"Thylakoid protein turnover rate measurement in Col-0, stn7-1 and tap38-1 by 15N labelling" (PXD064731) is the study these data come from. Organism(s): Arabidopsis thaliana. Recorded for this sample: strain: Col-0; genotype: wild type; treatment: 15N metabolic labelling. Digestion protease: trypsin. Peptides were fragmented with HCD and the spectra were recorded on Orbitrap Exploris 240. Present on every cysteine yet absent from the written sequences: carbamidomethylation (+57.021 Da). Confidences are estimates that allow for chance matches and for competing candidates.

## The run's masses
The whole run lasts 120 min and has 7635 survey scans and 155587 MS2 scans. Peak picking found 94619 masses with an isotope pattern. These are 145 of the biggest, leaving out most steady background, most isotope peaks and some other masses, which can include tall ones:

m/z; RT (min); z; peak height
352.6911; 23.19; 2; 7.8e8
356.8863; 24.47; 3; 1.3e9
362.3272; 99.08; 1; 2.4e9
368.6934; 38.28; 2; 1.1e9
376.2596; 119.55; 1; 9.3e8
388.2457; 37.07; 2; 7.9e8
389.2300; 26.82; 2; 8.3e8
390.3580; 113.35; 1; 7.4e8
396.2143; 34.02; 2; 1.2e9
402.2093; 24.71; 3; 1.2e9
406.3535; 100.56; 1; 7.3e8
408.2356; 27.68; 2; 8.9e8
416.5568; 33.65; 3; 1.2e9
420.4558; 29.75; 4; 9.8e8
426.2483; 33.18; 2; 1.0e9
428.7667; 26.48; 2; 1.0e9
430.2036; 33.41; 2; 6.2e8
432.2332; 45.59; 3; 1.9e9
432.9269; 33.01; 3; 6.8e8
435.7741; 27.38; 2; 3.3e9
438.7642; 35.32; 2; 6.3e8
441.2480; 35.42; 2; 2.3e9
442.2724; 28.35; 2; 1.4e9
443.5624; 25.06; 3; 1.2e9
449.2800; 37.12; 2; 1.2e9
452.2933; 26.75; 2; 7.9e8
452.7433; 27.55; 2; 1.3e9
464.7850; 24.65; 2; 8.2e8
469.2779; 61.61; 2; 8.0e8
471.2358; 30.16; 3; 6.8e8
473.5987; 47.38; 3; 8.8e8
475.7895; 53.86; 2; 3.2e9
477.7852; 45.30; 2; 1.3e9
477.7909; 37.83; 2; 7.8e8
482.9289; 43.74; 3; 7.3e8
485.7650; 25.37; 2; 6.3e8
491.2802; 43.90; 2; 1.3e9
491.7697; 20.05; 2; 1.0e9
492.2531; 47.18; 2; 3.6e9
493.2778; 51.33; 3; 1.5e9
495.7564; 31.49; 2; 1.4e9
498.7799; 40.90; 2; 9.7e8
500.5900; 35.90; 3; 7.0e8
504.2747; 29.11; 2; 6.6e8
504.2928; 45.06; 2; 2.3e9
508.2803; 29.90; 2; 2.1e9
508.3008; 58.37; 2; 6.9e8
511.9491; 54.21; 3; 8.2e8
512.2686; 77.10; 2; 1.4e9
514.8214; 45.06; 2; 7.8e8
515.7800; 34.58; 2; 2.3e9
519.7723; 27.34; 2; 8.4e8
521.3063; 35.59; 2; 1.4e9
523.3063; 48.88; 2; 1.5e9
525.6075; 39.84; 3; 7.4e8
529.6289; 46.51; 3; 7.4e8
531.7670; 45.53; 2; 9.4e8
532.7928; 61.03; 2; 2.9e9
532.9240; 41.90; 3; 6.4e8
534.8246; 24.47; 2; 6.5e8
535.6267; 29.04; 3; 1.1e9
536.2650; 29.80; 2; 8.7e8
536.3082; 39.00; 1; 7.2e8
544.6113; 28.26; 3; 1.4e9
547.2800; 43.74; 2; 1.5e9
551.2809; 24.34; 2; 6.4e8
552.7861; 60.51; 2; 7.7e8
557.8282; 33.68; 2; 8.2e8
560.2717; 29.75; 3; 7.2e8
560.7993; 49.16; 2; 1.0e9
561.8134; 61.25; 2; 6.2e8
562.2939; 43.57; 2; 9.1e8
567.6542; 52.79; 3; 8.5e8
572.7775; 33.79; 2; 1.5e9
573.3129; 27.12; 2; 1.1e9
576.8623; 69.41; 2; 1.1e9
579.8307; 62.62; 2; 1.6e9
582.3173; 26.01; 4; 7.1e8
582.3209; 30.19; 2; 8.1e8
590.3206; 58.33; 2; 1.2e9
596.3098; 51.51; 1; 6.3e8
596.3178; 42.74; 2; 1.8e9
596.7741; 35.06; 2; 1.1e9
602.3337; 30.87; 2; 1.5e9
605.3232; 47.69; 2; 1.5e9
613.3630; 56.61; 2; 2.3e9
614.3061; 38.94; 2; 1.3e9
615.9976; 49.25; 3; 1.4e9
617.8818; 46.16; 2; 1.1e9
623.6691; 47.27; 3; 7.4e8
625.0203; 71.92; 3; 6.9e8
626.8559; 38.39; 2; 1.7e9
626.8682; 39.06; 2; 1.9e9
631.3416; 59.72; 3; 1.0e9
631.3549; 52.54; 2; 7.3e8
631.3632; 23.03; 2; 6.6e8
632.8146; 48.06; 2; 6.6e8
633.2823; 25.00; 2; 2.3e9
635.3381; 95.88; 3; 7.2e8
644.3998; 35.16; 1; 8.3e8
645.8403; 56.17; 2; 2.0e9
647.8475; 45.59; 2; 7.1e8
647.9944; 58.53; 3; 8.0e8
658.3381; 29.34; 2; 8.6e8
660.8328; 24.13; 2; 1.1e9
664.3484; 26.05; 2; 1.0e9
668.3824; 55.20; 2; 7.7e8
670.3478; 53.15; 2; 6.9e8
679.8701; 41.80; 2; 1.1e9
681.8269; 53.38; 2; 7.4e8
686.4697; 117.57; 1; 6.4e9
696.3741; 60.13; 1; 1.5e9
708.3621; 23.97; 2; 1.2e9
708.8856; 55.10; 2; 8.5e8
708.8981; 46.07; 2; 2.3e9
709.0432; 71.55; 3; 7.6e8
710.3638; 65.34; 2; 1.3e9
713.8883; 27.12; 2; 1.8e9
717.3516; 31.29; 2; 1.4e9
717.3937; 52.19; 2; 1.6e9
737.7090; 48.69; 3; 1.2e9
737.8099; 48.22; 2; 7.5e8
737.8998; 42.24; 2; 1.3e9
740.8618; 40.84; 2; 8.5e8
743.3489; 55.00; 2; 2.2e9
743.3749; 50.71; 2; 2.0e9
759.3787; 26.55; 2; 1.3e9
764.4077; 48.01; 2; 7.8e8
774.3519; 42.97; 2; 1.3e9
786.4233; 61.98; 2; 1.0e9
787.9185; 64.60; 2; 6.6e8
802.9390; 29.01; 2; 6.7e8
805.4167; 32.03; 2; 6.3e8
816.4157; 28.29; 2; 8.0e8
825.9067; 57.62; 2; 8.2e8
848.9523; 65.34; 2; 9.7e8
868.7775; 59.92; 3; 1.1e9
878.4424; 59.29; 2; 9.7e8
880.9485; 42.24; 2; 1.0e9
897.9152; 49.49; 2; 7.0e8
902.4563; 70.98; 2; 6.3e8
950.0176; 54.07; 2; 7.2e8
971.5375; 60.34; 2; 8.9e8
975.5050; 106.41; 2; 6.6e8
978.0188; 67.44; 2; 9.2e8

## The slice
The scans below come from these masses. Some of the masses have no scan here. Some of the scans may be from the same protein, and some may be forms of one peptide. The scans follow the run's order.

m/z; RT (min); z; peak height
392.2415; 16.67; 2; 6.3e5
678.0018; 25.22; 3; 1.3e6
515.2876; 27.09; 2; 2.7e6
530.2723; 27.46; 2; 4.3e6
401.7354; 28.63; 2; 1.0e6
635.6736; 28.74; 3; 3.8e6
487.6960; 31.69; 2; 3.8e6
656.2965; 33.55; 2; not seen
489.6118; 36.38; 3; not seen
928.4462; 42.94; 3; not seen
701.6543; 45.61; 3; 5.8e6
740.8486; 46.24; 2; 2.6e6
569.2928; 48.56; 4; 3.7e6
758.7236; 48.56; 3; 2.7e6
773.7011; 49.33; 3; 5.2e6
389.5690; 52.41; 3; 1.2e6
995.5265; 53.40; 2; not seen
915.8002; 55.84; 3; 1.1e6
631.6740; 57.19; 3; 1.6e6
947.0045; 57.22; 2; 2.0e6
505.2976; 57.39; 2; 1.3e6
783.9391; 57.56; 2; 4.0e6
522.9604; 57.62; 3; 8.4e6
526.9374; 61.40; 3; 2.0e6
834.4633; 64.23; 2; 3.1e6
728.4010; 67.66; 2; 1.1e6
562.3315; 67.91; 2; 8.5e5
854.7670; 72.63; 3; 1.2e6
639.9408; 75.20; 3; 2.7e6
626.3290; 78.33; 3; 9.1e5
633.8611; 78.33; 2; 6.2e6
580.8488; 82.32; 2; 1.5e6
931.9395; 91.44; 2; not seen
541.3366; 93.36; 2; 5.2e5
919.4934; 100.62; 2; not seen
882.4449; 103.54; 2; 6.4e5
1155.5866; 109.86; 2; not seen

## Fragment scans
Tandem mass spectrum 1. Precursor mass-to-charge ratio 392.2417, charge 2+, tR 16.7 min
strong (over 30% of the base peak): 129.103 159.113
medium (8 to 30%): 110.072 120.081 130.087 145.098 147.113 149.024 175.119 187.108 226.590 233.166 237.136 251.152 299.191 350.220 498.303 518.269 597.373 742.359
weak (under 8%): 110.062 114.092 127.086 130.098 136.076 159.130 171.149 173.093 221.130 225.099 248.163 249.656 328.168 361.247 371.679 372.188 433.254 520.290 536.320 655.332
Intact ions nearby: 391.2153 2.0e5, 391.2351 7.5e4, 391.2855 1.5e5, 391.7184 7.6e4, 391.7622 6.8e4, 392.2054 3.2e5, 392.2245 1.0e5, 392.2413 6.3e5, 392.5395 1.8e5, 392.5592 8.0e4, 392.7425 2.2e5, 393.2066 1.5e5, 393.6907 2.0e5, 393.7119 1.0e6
Leading candidate: SVVHLTK (almost certain)
From: Chlorophyll(ide) b reductase NOL, chloroplastic (NOL, Q8LEU3)
Peak labels:
110.072: imm H
129.103: y_1-H2O+
130.087: y_1-NH3+
147.113: y_1+
159.113: a_2+
187.108: b_2+
237.136: internal-VH
248.163: y_2+
249.656: y_4++
251.152: internal-HL
299.191: y_5++
350.220: internal-VHL
361.247: y_3+
498.303: y_4+
536.320: b_5+
597.373: y_5+

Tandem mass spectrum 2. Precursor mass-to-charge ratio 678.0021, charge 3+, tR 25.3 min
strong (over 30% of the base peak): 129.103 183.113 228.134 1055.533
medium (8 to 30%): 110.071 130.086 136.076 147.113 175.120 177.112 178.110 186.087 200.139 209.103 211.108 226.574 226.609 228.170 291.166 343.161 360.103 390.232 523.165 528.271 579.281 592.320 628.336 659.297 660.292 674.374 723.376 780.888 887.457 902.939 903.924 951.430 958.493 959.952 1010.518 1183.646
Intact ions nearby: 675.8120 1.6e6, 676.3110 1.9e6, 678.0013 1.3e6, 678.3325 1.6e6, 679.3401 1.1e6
Leading candidate: LNDEDYVKPAMQTHVGSK (almost certain)
From: Metacaspase-4 (AMC4, O64517)
Peak labels:
110.071: imm H
129.103: y_1-H2O+
130.086: y_1-NH3+
136.076: imm Y
147.113: y_1+
200.139: a_2+
211.108: b_2-NH3+
228.134: b_2+
228.170: internal-VK
291.166: y_3+
343.161: b_3+
360.103: internal-DED
390.232: y_4+
523.165: internal-DEDY
528.271: y_10++
592.320: y_11++
628.336: y_6+
723.376: y_13++
780.888: y_14++
887.457: y_8+
902.939: y_16++
951.430: y_17-NH3++
958.493: y_9+
959.952: y_17++
1055.533: y_10+
1183.646: y_11+

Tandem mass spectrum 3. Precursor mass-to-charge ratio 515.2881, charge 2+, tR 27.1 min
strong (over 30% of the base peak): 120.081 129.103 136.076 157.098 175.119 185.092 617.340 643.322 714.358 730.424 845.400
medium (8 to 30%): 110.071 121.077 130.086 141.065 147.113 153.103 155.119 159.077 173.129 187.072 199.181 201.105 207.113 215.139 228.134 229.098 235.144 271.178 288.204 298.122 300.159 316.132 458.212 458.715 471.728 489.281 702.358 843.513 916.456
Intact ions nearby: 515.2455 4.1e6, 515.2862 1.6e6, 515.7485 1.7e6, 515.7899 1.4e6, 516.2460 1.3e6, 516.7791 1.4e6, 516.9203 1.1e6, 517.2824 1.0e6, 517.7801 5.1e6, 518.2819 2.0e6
Leading candidate: GEIIQNLSR (almost certain)
From: Sucrase/ferredoxin-like family protein (At3g27570, F4IWK4)
Peak labels:
159.077: a_2+
175.119: y_1+
187.072: b_2+
300.159: b_3+
489.281: y_4+
617.340: y_5+
730.424: y_6+
843.513: y_7+
Likely interfering peptide: SPMAGTFYR [z=2] - b_2+ 185.092, b_3+ 316.132, y_5+ 643.322, y_6+ 714.358, y_7+ 845.400

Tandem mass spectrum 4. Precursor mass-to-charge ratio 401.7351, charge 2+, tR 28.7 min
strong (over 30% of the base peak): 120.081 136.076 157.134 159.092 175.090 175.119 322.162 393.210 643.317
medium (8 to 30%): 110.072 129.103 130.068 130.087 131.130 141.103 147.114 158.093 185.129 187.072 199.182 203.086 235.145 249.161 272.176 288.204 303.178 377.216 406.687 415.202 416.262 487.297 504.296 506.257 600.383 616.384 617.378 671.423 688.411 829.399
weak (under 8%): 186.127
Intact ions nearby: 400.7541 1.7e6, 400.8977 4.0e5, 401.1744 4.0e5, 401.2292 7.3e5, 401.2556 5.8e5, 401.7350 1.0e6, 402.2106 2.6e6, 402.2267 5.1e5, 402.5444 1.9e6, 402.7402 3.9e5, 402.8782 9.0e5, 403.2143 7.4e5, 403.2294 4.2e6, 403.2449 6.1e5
Leading candidate: MALAIGAR (almost certain)
From: Nuclear pore complex protein NUP93A (NUP93A, O22224)
Peak labels:
158.093: y_1-NH3+
175.090: a_2+
175.119: y_1+
203.086: b_2+
303.178: y_3+
416.262: y_4+
487.297: y_5+
600.383: y_6+
671.423: y_7+

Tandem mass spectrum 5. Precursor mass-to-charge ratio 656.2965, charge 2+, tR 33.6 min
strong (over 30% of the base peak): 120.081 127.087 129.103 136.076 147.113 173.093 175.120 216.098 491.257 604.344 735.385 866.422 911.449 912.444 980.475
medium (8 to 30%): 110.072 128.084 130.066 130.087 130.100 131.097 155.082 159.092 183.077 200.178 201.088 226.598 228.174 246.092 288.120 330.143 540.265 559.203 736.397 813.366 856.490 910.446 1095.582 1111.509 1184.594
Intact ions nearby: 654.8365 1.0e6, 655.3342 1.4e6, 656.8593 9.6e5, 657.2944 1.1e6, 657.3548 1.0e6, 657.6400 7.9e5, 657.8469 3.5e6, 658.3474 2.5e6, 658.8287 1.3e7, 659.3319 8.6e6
Leading candidate: EAMNMMLTQSR (almost certain)
From: Chlorophyll(ide) b reductase NOL, chloroplastic (NOL, Q8LEU3)
Peak labels:
173.093: a_2+
175.120: y_1+
183.077: b_2-H2O+
201.088: b_2+
491.257: y_4+
559.203: b_5-H2O+
604.344: y_5+
735.385: y_6+
866.422: y_7+
980.475: y_8+
1111.509: y_9+

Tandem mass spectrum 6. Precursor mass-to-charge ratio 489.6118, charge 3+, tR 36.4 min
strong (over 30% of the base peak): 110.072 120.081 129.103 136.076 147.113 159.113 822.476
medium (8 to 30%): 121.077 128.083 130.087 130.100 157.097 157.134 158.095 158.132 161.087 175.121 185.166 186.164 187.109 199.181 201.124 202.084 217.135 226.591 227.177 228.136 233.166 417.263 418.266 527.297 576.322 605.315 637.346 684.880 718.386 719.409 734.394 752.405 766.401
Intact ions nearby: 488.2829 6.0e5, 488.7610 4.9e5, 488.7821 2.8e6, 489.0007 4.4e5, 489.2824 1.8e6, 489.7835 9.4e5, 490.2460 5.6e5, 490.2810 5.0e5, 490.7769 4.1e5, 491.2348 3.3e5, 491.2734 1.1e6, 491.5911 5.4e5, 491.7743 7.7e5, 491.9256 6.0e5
Leading candidate: VSNIHQVIGQMIK (highly likely)
From: Pentatricopeptide repeat-containing protein At1g74850, chloroplastic (PTAC2, Q9S7Q2)
Peak labels:
110.072: imm H
129.103: y_1-H2O+
130.087: y_1-NH3+
147.113: y_1+
159.113: a_2+
187.109: b_2+
527.297: y_9++
576.322: y_5+

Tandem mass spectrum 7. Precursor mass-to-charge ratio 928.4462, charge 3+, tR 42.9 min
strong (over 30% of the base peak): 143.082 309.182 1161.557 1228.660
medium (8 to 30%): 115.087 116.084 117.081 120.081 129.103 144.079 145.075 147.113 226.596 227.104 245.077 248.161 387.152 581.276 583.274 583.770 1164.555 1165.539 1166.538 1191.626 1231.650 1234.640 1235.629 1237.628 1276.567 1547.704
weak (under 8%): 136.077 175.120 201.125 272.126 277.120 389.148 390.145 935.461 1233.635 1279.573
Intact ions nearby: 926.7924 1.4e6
Leading candidate: no peptide assigned

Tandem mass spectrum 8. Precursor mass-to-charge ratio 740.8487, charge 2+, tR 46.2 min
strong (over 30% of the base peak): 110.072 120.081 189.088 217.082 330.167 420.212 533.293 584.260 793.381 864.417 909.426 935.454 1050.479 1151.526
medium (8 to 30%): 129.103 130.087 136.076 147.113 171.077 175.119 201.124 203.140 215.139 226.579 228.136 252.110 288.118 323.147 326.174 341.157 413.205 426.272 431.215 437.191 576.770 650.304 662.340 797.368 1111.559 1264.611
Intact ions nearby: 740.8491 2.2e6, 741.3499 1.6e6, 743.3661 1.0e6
Leading candidate: TDITDAAMELGSEK (almost certain)
From: Nucleoid-associated protein At4g30620, chloroplastic (At4g30620, Q9M098)
Peak labels:
129.103: y_1-H2O+
130.087: y_1-NH3+
147.113: y_1+
189.088: a_2+
215.139: internal-IT
217.082: b_2+
288.118: internal-TDA
330.167: b_3+
413.205: b_4-H2O+
420.212: y_4+
431.215: b_4+
533.293: y_5+
662.340: y_6+
793.381: y_7+
864.417: y_8+
935.454: y_9+
1050.479: y_10+
1151.526: y_11+
1264.611: y_12+

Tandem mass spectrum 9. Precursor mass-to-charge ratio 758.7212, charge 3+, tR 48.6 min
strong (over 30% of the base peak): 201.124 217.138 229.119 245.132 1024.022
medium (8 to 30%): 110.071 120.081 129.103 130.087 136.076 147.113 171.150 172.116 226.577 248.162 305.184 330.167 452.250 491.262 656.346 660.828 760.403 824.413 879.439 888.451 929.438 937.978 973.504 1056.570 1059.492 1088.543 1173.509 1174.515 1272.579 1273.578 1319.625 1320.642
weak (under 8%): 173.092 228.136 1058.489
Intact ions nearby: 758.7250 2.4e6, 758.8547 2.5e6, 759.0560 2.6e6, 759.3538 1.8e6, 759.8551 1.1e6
Leading candidate: VETAVQSLKEEFGEHVWGTK (highly likely)
From: Chlorophyll(ide) b reductase NOL, chloroplastic (NOL, Q8LEU3)
Peak labels:
110.071: imm H
120.081: imm F
129.103: y_1-H2O+
130.087: y_1-NH3+
147.113: y_1+
201.124: a_2+
229.119: b_2+
248.162: y_2+
305.184: y_3+
330.167: b_3+
491.262: y_4+
879.439: y_15-NH3++
Likely interfering peptide: MIVDEGSEGFGFTK [z=2] - b_2+ 245.132, y_4+ 452.250, y_6+ 656.346, y_9+ 929.438, y_10+ 1058.489, y_11+ 1173.509, y_12+ 1272.579

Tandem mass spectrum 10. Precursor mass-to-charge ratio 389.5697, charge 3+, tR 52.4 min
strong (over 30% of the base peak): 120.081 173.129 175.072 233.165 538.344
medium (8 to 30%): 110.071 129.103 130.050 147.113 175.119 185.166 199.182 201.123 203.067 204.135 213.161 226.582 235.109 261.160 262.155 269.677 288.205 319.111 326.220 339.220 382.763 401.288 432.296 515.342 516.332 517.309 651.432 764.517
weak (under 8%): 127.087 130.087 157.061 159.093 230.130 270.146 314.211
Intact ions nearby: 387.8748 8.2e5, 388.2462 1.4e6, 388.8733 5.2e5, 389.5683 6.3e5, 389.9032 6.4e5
Leading candidate: DSTVLLHLLR (almost certain)
From: FAD synthase (C24_LOCUS21036, A0A5S9Y1A7)
Peak labels:
110.071: imm H
173.129: internal-TV-CO
175.072: a_2+
175.119: y_1+
185.166: internal-VL-CO
201.123: internal-TV
203.067: b_2+
213.161: internal-VL
269.677: y_4++
288.205: y_2+
326.220: y_5++
382.763: y_6++
401.288: y_3+
432.296: y_7++
538.344: y_4+
651.432: y_5+
764.517: y_6+

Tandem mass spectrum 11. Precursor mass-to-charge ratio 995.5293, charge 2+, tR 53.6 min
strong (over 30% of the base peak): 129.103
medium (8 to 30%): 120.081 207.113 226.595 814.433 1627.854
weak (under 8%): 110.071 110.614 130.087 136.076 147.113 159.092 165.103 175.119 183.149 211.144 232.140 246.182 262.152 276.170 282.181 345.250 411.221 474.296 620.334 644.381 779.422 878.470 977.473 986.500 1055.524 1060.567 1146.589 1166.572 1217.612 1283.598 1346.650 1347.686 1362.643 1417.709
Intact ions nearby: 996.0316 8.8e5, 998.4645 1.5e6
Leading candidate: SFKPLAEASDEDLIEVVK (almost certain)
From: Chlorophyll(ide) b reductase NOL, chloroplastic (NOL, Q8LEU3)
Peak labels:
120.081: imm F
129.103: y_1-H2O+
130.087: y_1-NH3+
147.113: y_1+
207.113: a_2+
246.182: y_2+
282.181: internal-PLA
345.250: y_3+
474.296: y_4+
644.381: b_6+
814.433: y_15++
878.470: y_16++
986.500: precursor-H2O++
1146.589: y_10+
1217.612: y_11+
1346.650: y_12+
1417.709: y_13+
1627.854: y_15+

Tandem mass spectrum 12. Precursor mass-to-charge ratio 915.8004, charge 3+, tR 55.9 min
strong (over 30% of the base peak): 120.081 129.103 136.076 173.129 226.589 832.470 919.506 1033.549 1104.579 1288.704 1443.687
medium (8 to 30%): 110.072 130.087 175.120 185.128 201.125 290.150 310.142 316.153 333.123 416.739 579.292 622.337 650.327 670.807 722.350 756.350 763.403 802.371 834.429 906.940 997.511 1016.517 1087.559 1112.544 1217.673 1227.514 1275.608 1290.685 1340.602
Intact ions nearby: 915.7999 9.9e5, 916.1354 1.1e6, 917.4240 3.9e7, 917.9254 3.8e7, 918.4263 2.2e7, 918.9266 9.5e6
Leading candidate: EPTSEESENKNLVALANSPIFAAGTR (highly likely)
From: Pentatricopeptide repeat-containing protein At1g74850, chloroplastic (PTAC2, Q9S7Q2)
Peak labels:
120.081: imm F
175.120: y_1+
185.128: internal-AL
290.150: internal-FAA
310.142: b_3-H2O+
416.739: y_8++
622.337: y_6+
670.807: b_12-H2O++
756.350: b_14-NH3++
832.470: y_8+
919.506: y_9+
1016.517: y_10-NH3+
1033.549: y_10+
1087.559: y_11-NH3+
1104.579: y_11+
1217.673: y_12+
1227.514: b_11-H2O+
1288.704: y_13+
1340.602: b_12-H2O+

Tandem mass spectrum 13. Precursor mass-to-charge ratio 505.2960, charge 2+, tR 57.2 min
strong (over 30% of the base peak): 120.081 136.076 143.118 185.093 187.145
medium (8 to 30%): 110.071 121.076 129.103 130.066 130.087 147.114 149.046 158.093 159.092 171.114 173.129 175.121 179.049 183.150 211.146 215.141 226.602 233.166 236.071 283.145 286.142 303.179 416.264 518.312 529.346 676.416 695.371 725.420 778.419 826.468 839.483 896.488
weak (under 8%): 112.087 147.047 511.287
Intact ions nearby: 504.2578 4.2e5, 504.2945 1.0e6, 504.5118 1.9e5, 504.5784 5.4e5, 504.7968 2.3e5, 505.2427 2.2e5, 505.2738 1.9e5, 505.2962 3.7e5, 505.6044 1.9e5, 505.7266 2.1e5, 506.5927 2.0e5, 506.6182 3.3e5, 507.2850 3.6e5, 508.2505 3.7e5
Leading candidate: GIYFLLGAR (almost certain)
From: Nuclear pore complex protein NUP93A (NUP93A, O22224)
Peak labels:
112.087: imm R-NH3
120.081: imm F
136.076: imm Y
143.118: a_2+
158.093: y_1-NH3+
171.114: b_2+
175.121: y_1+
303.179: y_3+
416.264: y_4+
529.346: y_5+
676.416: y_6+
839.483: y_7+

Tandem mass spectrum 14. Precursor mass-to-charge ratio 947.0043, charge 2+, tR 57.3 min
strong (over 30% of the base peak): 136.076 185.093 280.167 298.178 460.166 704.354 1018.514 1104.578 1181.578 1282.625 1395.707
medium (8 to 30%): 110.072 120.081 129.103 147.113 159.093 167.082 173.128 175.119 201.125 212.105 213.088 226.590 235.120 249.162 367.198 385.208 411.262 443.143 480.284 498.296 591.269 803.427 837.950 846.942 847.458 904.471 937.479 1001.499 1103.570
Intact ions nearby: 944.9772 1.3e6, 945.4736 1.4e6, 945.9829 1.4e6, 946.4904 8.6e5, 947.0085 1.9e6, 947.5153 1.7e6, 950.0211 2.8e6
Leading candidate: ISPSILTYNTVINACAR (almost certain)
From: Pentatricopeptide repeat-containing protein At1g74850, chloroplastic (PTAC2, Q9S7Q2)
Peak labels:
136.076: imm Y
167.082: internal-SP-H2O
173.128: a_2+
175.119: y_1+
185.093: internal-SP
201.125: b_2+
280.167: b_3-H2O+
298.178: b_3+
367.198: b_4-H2O+
385.208: b_4+
411.262: internal-PSIL
480.284: b_5-H2O+
498.296: b_5+
591.269: y_5+
704.354: y_6+
803.427: y_7+
846.942: y_15++
904.471: y_8+
1018.514: y_9+
1181.578: y_10+
1282.625: y_11+
1395.707: y_12+

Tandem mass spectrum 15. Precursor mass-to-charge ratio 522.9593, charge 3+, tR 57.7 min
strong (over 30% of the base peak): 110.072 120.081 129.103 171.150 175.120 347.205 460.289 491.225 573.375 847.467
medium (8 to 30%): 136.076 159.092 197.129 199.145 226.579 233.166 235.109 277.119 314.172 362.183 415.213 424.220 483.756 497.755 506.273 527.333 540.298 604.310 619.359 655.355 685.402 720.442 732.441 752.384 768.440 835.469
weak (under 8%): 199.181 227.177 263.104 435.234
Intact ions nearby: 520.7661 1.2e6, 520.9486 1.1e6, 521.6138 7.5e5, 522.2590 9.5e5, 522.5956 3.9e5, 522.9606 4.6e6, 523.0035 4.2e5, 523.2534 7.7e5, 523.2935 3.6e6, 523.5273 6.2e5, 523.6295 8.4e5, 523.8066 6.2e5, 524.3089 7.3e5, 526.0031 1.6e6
Leading candidate: [Gln->pyro-Glu]-QIHEIKDFLLTAR (almost certain)
From: Large ribosomal subunit protein eL38z/eL38y (RPL38A, O22860)
Peak labels:
110.072: imm H
120.081: imm F
175.120: y_1+
197.129: a_2+
199.181: internal-LL-CO
227.177: internal-LL
235.109: internal-DF-CO
263.104: internal-DF
347.205: y_3+
362.183: b_3+
415.213: b_7-H2O++
424.220: b_7++
460.289: y_4+
491.225: b_4+
497.755: b_8++
573.375: y_5+
604.310: b_5+
720.442: y_6+
835.469: y_7+

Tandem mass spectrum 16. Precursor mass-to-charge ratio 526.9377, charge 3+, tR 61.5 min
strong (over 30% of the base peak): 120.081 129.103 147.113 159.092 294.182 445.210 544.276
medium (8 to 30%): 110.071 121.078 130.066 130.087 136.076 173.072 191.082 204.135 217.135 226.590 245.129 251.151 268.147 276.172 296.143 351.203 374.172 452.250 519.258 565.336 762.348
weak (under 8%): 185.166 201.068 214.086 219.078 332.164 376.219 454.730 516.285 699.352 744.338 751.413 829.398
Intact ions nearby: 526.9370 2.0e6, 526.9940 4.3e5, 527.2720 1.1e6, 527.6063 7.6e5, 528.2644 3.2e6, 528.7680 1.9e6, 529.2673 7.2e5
Leading candidate: LHLGDYEWLTFGK (almost certain)
From: Long chain acyl-CoA synthetase 9, chloroplastic (LACS9, Q9CAP8)
Peak labels:
110.071: imm H
120.081: imm F
129.103: y_1-H2O+
130.087: y_1-NH3+
136.076: imm Y
147.113: y_1+
159.092: imm W
204.135: y_2+
251.151: b_2+
351.203: y_3+
452.250: y_4+
565.336: y_5+
699.352: b_6+
751.413: y_6+

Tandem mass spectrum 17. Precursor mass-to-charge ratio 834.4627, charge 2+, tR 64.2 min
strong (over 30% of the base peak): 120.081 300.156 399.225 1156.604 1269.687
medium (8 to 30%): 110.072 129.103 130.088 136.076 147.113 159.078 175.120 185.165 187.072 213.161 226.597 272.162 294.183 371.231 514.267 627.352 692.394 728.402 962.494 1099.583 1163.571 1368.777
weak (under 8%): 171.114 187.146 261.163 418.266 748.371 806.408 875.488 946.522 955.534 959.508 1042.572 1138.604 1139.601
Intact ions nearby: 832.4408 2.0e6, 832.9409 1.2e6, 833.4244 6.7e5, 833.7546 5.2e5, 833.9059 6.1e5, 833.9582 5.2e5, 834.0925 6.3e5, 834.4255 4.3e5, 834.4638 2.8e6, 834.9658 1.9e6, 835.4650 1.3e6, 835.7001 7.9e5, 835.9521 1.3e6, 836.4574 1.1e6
Leading candidate: GEIVIGGSNITLGYFK (almost certain)
From: Long chain acyl-CoA synthetase 9, chloroplastic (LACS9, Q9CAP8)
Peak labels:
120.081: imm F
129.103: y_1-H2O+
130.088: y_1-NH3+
136.076: imm Y
147.113: y_1+
159.078: a_2+
171.114: internal-IG
185.165: internal-IV-CO
187.072: b_2+
213.161: internal-IV
272.162: a_3+
294.183: y_2+
300.156: b_3+
371.231: a_4+
399.225: b_4+
514.267: y_4+
627.352: y_5+
728.402: y_6+
955.534: y_8+
1099.583: y_10+
1156.604: y_11+
1269.687: y_12+

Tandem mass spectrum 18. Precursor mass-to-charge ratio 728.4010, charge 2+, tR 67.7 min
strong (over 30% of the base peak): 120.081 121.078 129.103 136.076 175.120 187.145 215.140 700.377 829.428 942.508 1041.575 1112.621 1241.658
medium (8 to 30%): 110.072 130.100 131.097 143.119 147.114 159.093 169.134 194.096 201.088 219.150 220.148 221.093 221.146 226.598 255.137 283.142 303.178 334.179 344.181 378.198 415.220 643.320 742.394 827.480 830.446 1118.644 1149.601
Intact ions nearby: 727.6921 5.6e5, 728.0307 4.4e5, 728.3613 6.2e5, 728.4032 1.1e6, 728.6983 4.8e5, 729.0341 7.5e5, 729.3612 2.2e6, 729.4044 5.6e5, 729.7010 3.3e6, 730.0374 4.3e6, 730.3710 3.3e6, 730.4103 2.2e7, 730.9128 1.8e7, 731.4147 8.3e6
Leading candidate: TLEAVLSVYSFAR (almost certain)
From: Pentatricopeptide repeat-containing protein At1g74850, chloroplastic (PTAC2, Q9S7Q2)
Peak labels:
120.081: imm F
136.076: imm Y
175.120: y_1+
187.145: a_2+
201.088: internal-EA
215.140: b_2+
344.181: b_3+
415.220: b_4+
643.320: y_5+
742.394: y_6+
829.428: y_7+
942.508: y_8+
1041.575: y_9+
1112.621: y_10+
1241.658: y_11+

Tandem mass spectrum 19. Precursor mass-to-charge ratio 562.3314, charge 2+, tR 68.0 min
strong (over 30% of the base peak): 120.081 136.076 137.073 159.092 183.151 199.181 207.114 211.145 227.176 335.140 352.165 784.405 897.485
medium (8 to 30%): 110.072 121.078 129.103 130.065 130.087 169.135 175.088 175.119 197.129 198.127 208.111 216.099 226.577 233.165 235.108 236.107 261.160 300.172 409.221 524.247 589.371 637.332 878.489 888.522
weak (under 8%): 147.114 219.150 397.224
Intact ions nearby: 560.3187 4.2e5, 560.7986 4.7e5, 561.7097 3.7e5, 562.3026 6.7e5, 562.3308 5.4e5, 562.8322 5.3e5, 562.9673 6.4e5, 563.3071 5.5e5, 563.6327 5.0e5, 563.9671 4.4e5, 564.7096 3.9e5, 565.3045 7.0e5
Leading candidate: LLLFLDAYR (almost certain)
From: Protein S-acyltransferase 24 (PAT24, Q52T38)
Peak labels:
120.081: imm F
136.076: imm Y
175.119: y_1+
199.181: a_2+
207.114: internal-AY-CO
227.176: b_2+
233.165: internal-LF-CO
235.108: internal-AY
261.160: internal-LF
409.221: y_3+
524.247: y_4+
637.332: y_5+
784.405: y_6+
897.485: y_7+

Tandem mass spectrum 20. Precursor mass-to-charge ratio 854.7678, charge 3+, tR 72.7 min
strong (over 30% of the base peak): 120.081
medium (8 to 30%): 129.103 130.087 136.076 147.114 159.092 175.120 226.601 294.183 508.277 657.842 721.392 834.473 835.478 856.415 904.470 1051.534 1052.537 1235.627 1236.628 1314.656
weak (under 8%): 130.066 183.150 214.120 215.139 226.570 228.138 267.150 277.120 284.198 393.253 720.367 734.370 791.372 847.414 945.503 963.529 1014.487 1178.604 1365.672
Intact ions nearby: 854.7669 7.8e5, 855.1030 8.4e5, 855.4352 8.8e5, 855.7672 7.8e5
Leading candidate: KQWYGAGLFFEGSEQINVDVFK (almost certain)
From: Transmembrane protein, putative (DUF1118) (RIQ2, Q94F10)
Peak labels:
120.081: imm F
129.103: y_1-H2O+
130.087: y_1-NH3+
136.076: imm Y
147.114: y_1+
159.092: imm W
214.120: internal-NV
277.120: internal-FE
294.183: y_2+
393.253: y_3+
508.277: y_4+
721.392: y_6+
734.370: b_6+
791.372: b_7+
834.473: y_7+
835.478: y_7+ M+1
904.470: b_8+
945.503: y_8-NH3+
1051.534: b_9+
1178.604: y_10+
1235.627: y_11+

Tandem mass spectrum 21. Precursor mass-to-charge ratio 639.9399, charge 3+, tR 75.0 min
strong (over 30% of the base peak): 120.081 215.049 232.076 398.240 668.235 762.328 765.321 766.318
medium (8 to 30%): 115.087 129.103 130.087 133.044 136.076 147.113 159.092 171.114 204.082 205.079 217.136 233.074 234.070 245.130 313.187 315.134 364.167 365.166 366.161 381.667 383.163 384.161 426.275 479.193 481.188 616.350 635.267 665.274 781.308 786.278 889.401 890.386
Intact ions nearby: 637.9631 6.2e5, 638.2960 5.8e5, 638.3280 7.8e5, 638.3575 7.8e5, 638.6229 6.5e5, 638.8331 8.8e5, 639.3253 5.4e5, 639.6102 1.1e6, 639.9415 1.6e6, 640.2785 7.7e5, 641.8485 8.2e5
Leading candidate: unknown

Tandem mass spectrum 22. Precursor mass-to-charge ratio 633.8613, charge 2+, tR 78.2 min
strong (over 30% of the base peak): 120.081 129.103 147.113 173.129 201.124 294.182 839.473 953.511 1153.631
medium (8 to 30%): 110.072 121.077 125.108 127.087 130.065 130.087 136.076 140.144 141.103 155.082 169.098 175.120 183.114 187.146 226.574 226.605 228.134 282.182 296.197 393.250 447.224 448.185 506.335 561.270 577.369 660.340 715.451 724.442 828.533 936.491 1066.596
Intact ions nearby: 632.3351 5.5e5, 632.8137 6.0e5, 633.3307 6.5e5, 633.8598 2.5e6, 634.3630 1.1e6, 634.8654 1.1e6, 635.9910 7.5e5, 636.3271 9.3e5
Leading candidate: LSLNDFALVFK (almost certain)
From: Pentatricopeptide repeat-containing protein At1g74850, chloroplastic (PTAC2, Q9S7Q2)
Peak labels:
120.081: imm F
129.103: y_1-H2O+
130.087: y_1-NH3+
147.113: y_1+
173.129: a_2+
183.114: b_2-H2O+
201.124: b_2+
228.134: internal-LN
294.182: y_2+
296.197: b_3-H2O+
393.250: y_3+
447.224: internal-DFAL
448.185: internal-NDFA
506.335: y_4+
577.369: y_5+
724.442: y_6+
839.473: y_7+
936.491: y_8-NH3+
953.511: y_8+
1066.596: y_9+
1153.631: y_10+

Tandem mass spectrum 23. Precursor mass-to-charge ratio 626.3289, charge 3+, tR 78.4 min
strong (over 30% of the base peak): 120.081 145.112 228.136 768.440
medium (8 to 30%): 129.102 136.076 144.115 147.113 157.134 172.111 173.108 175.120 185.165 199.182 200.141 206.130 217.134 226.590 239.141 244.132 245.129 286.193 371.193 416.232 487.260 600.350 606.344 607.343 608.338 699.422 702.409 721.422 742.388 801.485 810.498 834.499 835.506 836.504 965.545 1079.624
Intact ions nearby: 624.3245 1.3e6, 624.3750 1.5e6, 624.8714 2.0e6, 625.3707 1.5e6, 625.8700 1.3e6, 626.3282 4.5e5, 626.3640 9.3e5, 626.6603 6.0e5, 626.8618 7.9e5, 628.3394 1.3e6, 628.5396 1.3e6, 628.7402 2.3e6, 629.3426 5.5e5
Leading candidate: AIQDTDVDAFVEDVLVK (about even)
From: Sucrase/ferredoxin-like family protein (At3g27570, F4IWK4), if the peptide is right
Peak labels:
120.081: imm F
129.102: y_1-H2O+
147.113: y_1+
157.134: a_2+
608.338: y_11-H2O++
702.409: y_6+
801.485: y_7+

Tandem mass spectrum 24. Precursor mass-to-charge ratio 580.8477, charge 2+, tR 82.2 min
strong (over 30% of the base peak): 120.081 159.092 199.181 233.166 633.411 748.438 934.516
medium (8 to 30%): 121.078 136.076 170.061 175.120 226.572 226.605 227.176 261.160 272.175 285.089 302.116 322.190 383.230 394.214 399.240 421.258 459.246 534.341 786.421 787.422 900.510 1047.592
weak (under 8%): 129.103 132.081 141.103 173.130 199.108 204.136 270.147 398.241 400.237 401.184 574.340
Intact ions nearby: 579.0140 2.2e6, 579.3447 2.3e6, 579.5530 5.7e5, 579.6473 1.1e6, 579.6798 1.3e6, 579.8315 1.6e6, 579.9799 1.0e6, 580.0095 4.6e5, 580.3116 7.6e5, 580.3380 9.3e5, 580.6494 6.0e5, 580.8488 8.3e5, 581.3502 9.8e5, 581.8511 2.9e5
Leading candidate: LLWDVLVFR (almost certain)
From: Long chain acyl-CoA synthetase 9, chloroplastic (LACS9, Q9CAP8)
Peak labels:
120.081: imm F
159.092: imm W
175.120: y_1+
199.181: a_2+
227.176: b_2+
302.116: internal-WD
322.190: y_2+
401.184: internal-WDV
421.258: y_3+
459.246: y_7-NH3++
534.341: y_4+
633.411: y_5+
748.438: y_6+
934.516: y_7+
1047.592: y_8+

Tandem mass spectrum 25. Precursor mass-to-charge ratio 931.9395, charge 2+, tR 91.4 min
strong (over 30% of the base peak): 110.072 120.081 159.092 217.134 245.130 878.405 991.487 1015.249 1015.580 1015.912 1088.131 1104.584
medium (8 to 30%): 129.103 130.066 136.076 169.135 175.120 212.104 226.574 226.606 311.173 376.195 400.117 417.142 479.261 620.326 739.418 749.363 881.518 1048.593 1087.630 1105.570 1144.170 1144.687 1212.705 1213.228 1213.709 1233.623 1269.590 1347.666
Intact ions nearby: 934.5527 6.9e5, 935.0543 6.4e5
Leading candidate: WDDVNELLEEMLSNR (almost certain)
From: Pentatricopeptide repeat-containing protein At1g74850, chloroplastic (PTAC2, Q9S7Q2)
Peak labels:
159.092: imm W
175.120: y_1+
376.195: y_3+
417.142: b_3+
620.326: y_5+
749.363: y_6+
878.405: y_7+
991.487: y_8+
1104.584: y_9+
1233.623: y_10+
1347.666: y_11+

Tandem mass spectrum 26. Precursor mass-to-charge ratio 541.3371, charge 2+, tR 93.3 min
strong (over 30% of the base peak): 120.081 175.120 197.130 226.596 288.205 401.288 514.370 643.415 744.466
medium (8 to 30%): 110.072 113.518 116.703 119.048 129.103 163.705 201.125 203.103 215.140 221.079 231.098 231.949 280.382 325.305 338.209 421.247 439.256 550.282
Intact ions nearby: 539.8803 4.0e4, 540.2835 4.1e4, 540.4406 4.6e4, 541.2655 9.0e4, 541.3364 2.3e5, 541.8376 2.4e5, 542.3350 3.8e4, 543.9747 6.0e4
Leading candidate: [Gln->pyro-Glu]-QLLTEILLR (almost certain)
From: Nuclear pore complex protein NUP93A (NUP93A, O22224)
Peak labels:
175.120: y_1+
197.130: a_2+
203.103: internal-TE-CO
215.140: internal-LT
231.098: internal-TE
288.205: y_2+
338.209: b_3+
401.288: y_3+
421.247: b_4-H2O+
439.256: b_4+
514.370: y_4+
643.415: y_5+
744.466: y_6+

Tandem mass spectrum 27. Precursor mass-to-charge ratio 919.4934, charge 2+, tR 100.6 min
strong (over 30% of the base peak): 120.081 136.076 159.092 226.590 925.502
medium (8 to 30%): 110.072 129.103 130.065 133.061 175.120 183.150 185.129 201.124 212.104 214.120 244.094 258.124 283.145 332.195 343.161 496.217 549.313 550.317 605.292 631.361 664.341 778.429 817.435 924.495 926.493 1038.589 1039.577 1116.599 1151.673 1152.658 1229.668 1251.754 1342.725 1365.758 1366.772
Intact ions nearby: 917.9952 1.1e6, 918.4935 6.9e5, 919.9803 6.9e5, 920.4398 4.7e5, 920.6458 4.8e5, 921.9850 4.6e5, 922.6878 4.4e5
Leading candidate: FYNALLDALWWLGQK (highly likely)
From: Pentatricopeptide repeat-containing protein At1g74850, chloroplastic (PTAC2, Q9S7Q2)
Peak labels:
120.081: imm F
129.103: y_1-H2O+
136.076: imm Y
159.092: imm W
283.145: a_2+
332.195: y_3+
496.217: b_4+
631.361: y_5+
817.435: y_6+
1116.599: y_9+
1229.668: y_10+

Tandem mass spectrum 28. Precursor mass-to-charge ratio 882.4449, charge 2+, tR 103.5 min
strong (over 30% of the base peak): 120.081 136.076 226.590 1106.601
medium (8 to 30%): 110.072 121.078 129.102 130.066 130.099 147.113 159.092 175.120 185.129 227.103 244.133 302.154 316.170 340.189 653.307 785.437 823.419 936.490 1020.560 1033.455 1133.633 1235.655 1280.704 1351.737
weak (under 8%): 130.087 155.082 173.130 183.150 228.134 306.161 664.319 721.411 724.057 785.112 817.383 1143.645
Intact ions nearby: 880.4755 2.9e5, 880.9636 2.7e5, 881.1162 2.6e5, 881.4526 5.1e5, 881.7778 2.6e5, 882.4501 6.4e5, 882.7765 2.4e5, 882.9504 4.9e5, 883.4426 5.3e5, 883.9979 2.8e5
Leading candidate: GGLDWEGLLGLFAEMR (almost certain)
From: Pentatricopeptide repeat-containing protein At1g74850, chloroplastic (PTAC2, Q9S7Q2)
Peak labels:
120.081: imm F
159.092: imm W
175.120: y_1+
228.134: b_3+
306.161: y_2+
653.307: y_5+
823.419: y_7+
936.490: y_8+
1106.601: y_10+
1235.655: y_11+

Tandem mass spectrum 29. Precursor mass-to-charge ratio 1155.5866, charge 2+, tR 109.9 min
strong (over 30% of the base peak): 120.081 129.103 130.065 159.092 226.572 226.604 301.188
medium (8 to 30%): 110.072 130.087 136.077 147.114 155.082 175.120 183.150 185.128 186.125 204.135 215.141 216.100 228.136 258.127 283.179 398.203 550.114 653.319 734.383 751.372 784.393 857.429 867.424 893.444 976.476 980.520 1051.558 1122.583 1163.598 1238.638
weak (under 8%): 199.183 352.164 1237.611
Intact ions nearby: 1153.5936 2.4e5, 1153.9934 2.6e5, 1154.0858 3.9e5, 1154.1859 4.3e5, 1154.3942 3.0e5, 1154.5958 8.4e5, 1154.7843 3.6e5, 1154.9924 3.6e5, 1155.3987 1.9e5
Leading candidate: unidentified

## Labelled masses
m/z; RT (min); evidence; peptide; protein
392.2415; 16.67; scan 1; SVVHLTK; NOL
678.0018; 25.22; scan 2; LNDEDYVKPAMQTHVGSK; AMC4
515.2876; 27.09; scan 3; GEIIQNLSR; Sucrase/ferredoxin-like family protein (F4IWK4)
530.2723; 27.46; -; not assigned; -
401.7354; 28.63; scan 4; MALAIGAR; NUP93A
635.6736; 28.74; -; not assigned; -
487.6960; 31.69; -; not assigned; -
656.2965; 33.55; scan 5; EAMNMMLTQSR; NOL
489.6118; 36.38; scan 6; VSNIHQVIGQMIK; PTAC2
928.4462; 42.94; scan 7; not assigned; -
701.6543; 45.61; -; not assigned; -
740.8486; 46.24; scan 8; TDITDAAMELGSEK; At4g30620
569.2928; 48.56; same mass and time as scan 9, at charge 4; VETAVQSLKEEFGEHVWGTK; NOL
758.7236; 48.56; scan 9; VETAVQSLKEEFGEHVWGTK; NOL
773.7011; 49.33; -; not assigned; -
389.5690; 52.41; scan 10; DSTVLLHLLR; FAD synthase (A0A5S9Y1A7)
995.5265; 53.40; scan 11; SFKPLAEASDEDLIEVVK; NOL
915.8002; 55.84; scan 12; EPTSEESENKNLVALANSPIFAAGTR; PTAC2
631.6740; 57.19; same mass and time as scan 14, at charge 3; ISPSILTYNTVINACAR; PTAC2
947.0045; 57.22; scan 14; ISPSILTYNTVINACAR; PTAC2
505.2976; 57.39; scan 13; GIYFLLGAR; NUP93A
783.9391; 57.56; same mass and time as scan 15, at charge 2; [Gln->pyro-Glu]-QIHEIKDFLLTAR; RPL38A
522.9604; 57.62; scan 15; [Gln->pyro-Glu]-QIHEIKDFLLTAR; RPL38A
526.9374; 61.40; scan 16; LHLGDYEWLTFGK; LACS9
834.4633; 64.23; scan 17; GEIVIGGSNITLGYFK; LACS9
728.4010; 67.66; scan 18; TLEAVLSVYSFAR; PTAC2
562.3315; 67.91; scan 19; LLLFLDAYR; PAT24
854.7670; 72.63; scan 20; KQWYGAGLFFEGSEQINVDVFK; RIQ2
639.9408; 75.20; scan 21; not assigned; -
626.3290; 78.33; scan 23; AIQDTDVDAFVEDVLVK (uncertain); Sucrase/ferredoxin-like family protein (F4IWK4), if the peptide is right
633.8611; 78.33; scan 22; LSLNDFALVFK; PTAC2
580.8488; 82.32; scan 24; LLWDVLVFR; LACS9
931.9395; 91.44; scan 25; WDDVNELLEEMLSNR; PTAC2
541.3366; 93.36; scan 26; [Gln->pyro-Glu]-QLLTEILLR; NUP93A
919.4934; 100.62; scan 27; FYNALLDALWWLGQK; PTAC2
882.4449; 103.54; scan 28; GGLDWEGLLGLFAEMR; PTAC2
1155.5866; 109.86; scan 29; not assigned; -

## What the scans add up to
- Scans 1, 5, 9 and 11: 4 peptides of Chlorophyll(ide) b reductase NOL, chloroplastic (NOL, Q8LEU3). These scans cover residues 116-135, 171-188, 200-210 and 239-245 of its 348 residues.
- Scans 4, 13 and 26: 3 peptides of Nuclear pore complex protein NUP93A (NUP93A, O22224). These scans cover residues 274-281, 622-630 and 633-641 of its 861 residues.
- Scans 6, 12, 14, 18, 22, 25, 27 and 28: 8 peptides of Pentatricopeptide repeat-containing protein At1g74850, chloroplastic (PTAC2, Q9S7Q2). These scans cover residues 103-113, 207-239, 564-576, 613-640, 670-684 and 808-833 of its 862 residues.
- Scans 16, 17 and 24: 3 peptides of Long chain acyl-CoA synthetase 9, chloroplastic (LACS9, Q9CAP8). These scans cover residues 99-111, 399-407 and 498-513 of its 691 residues.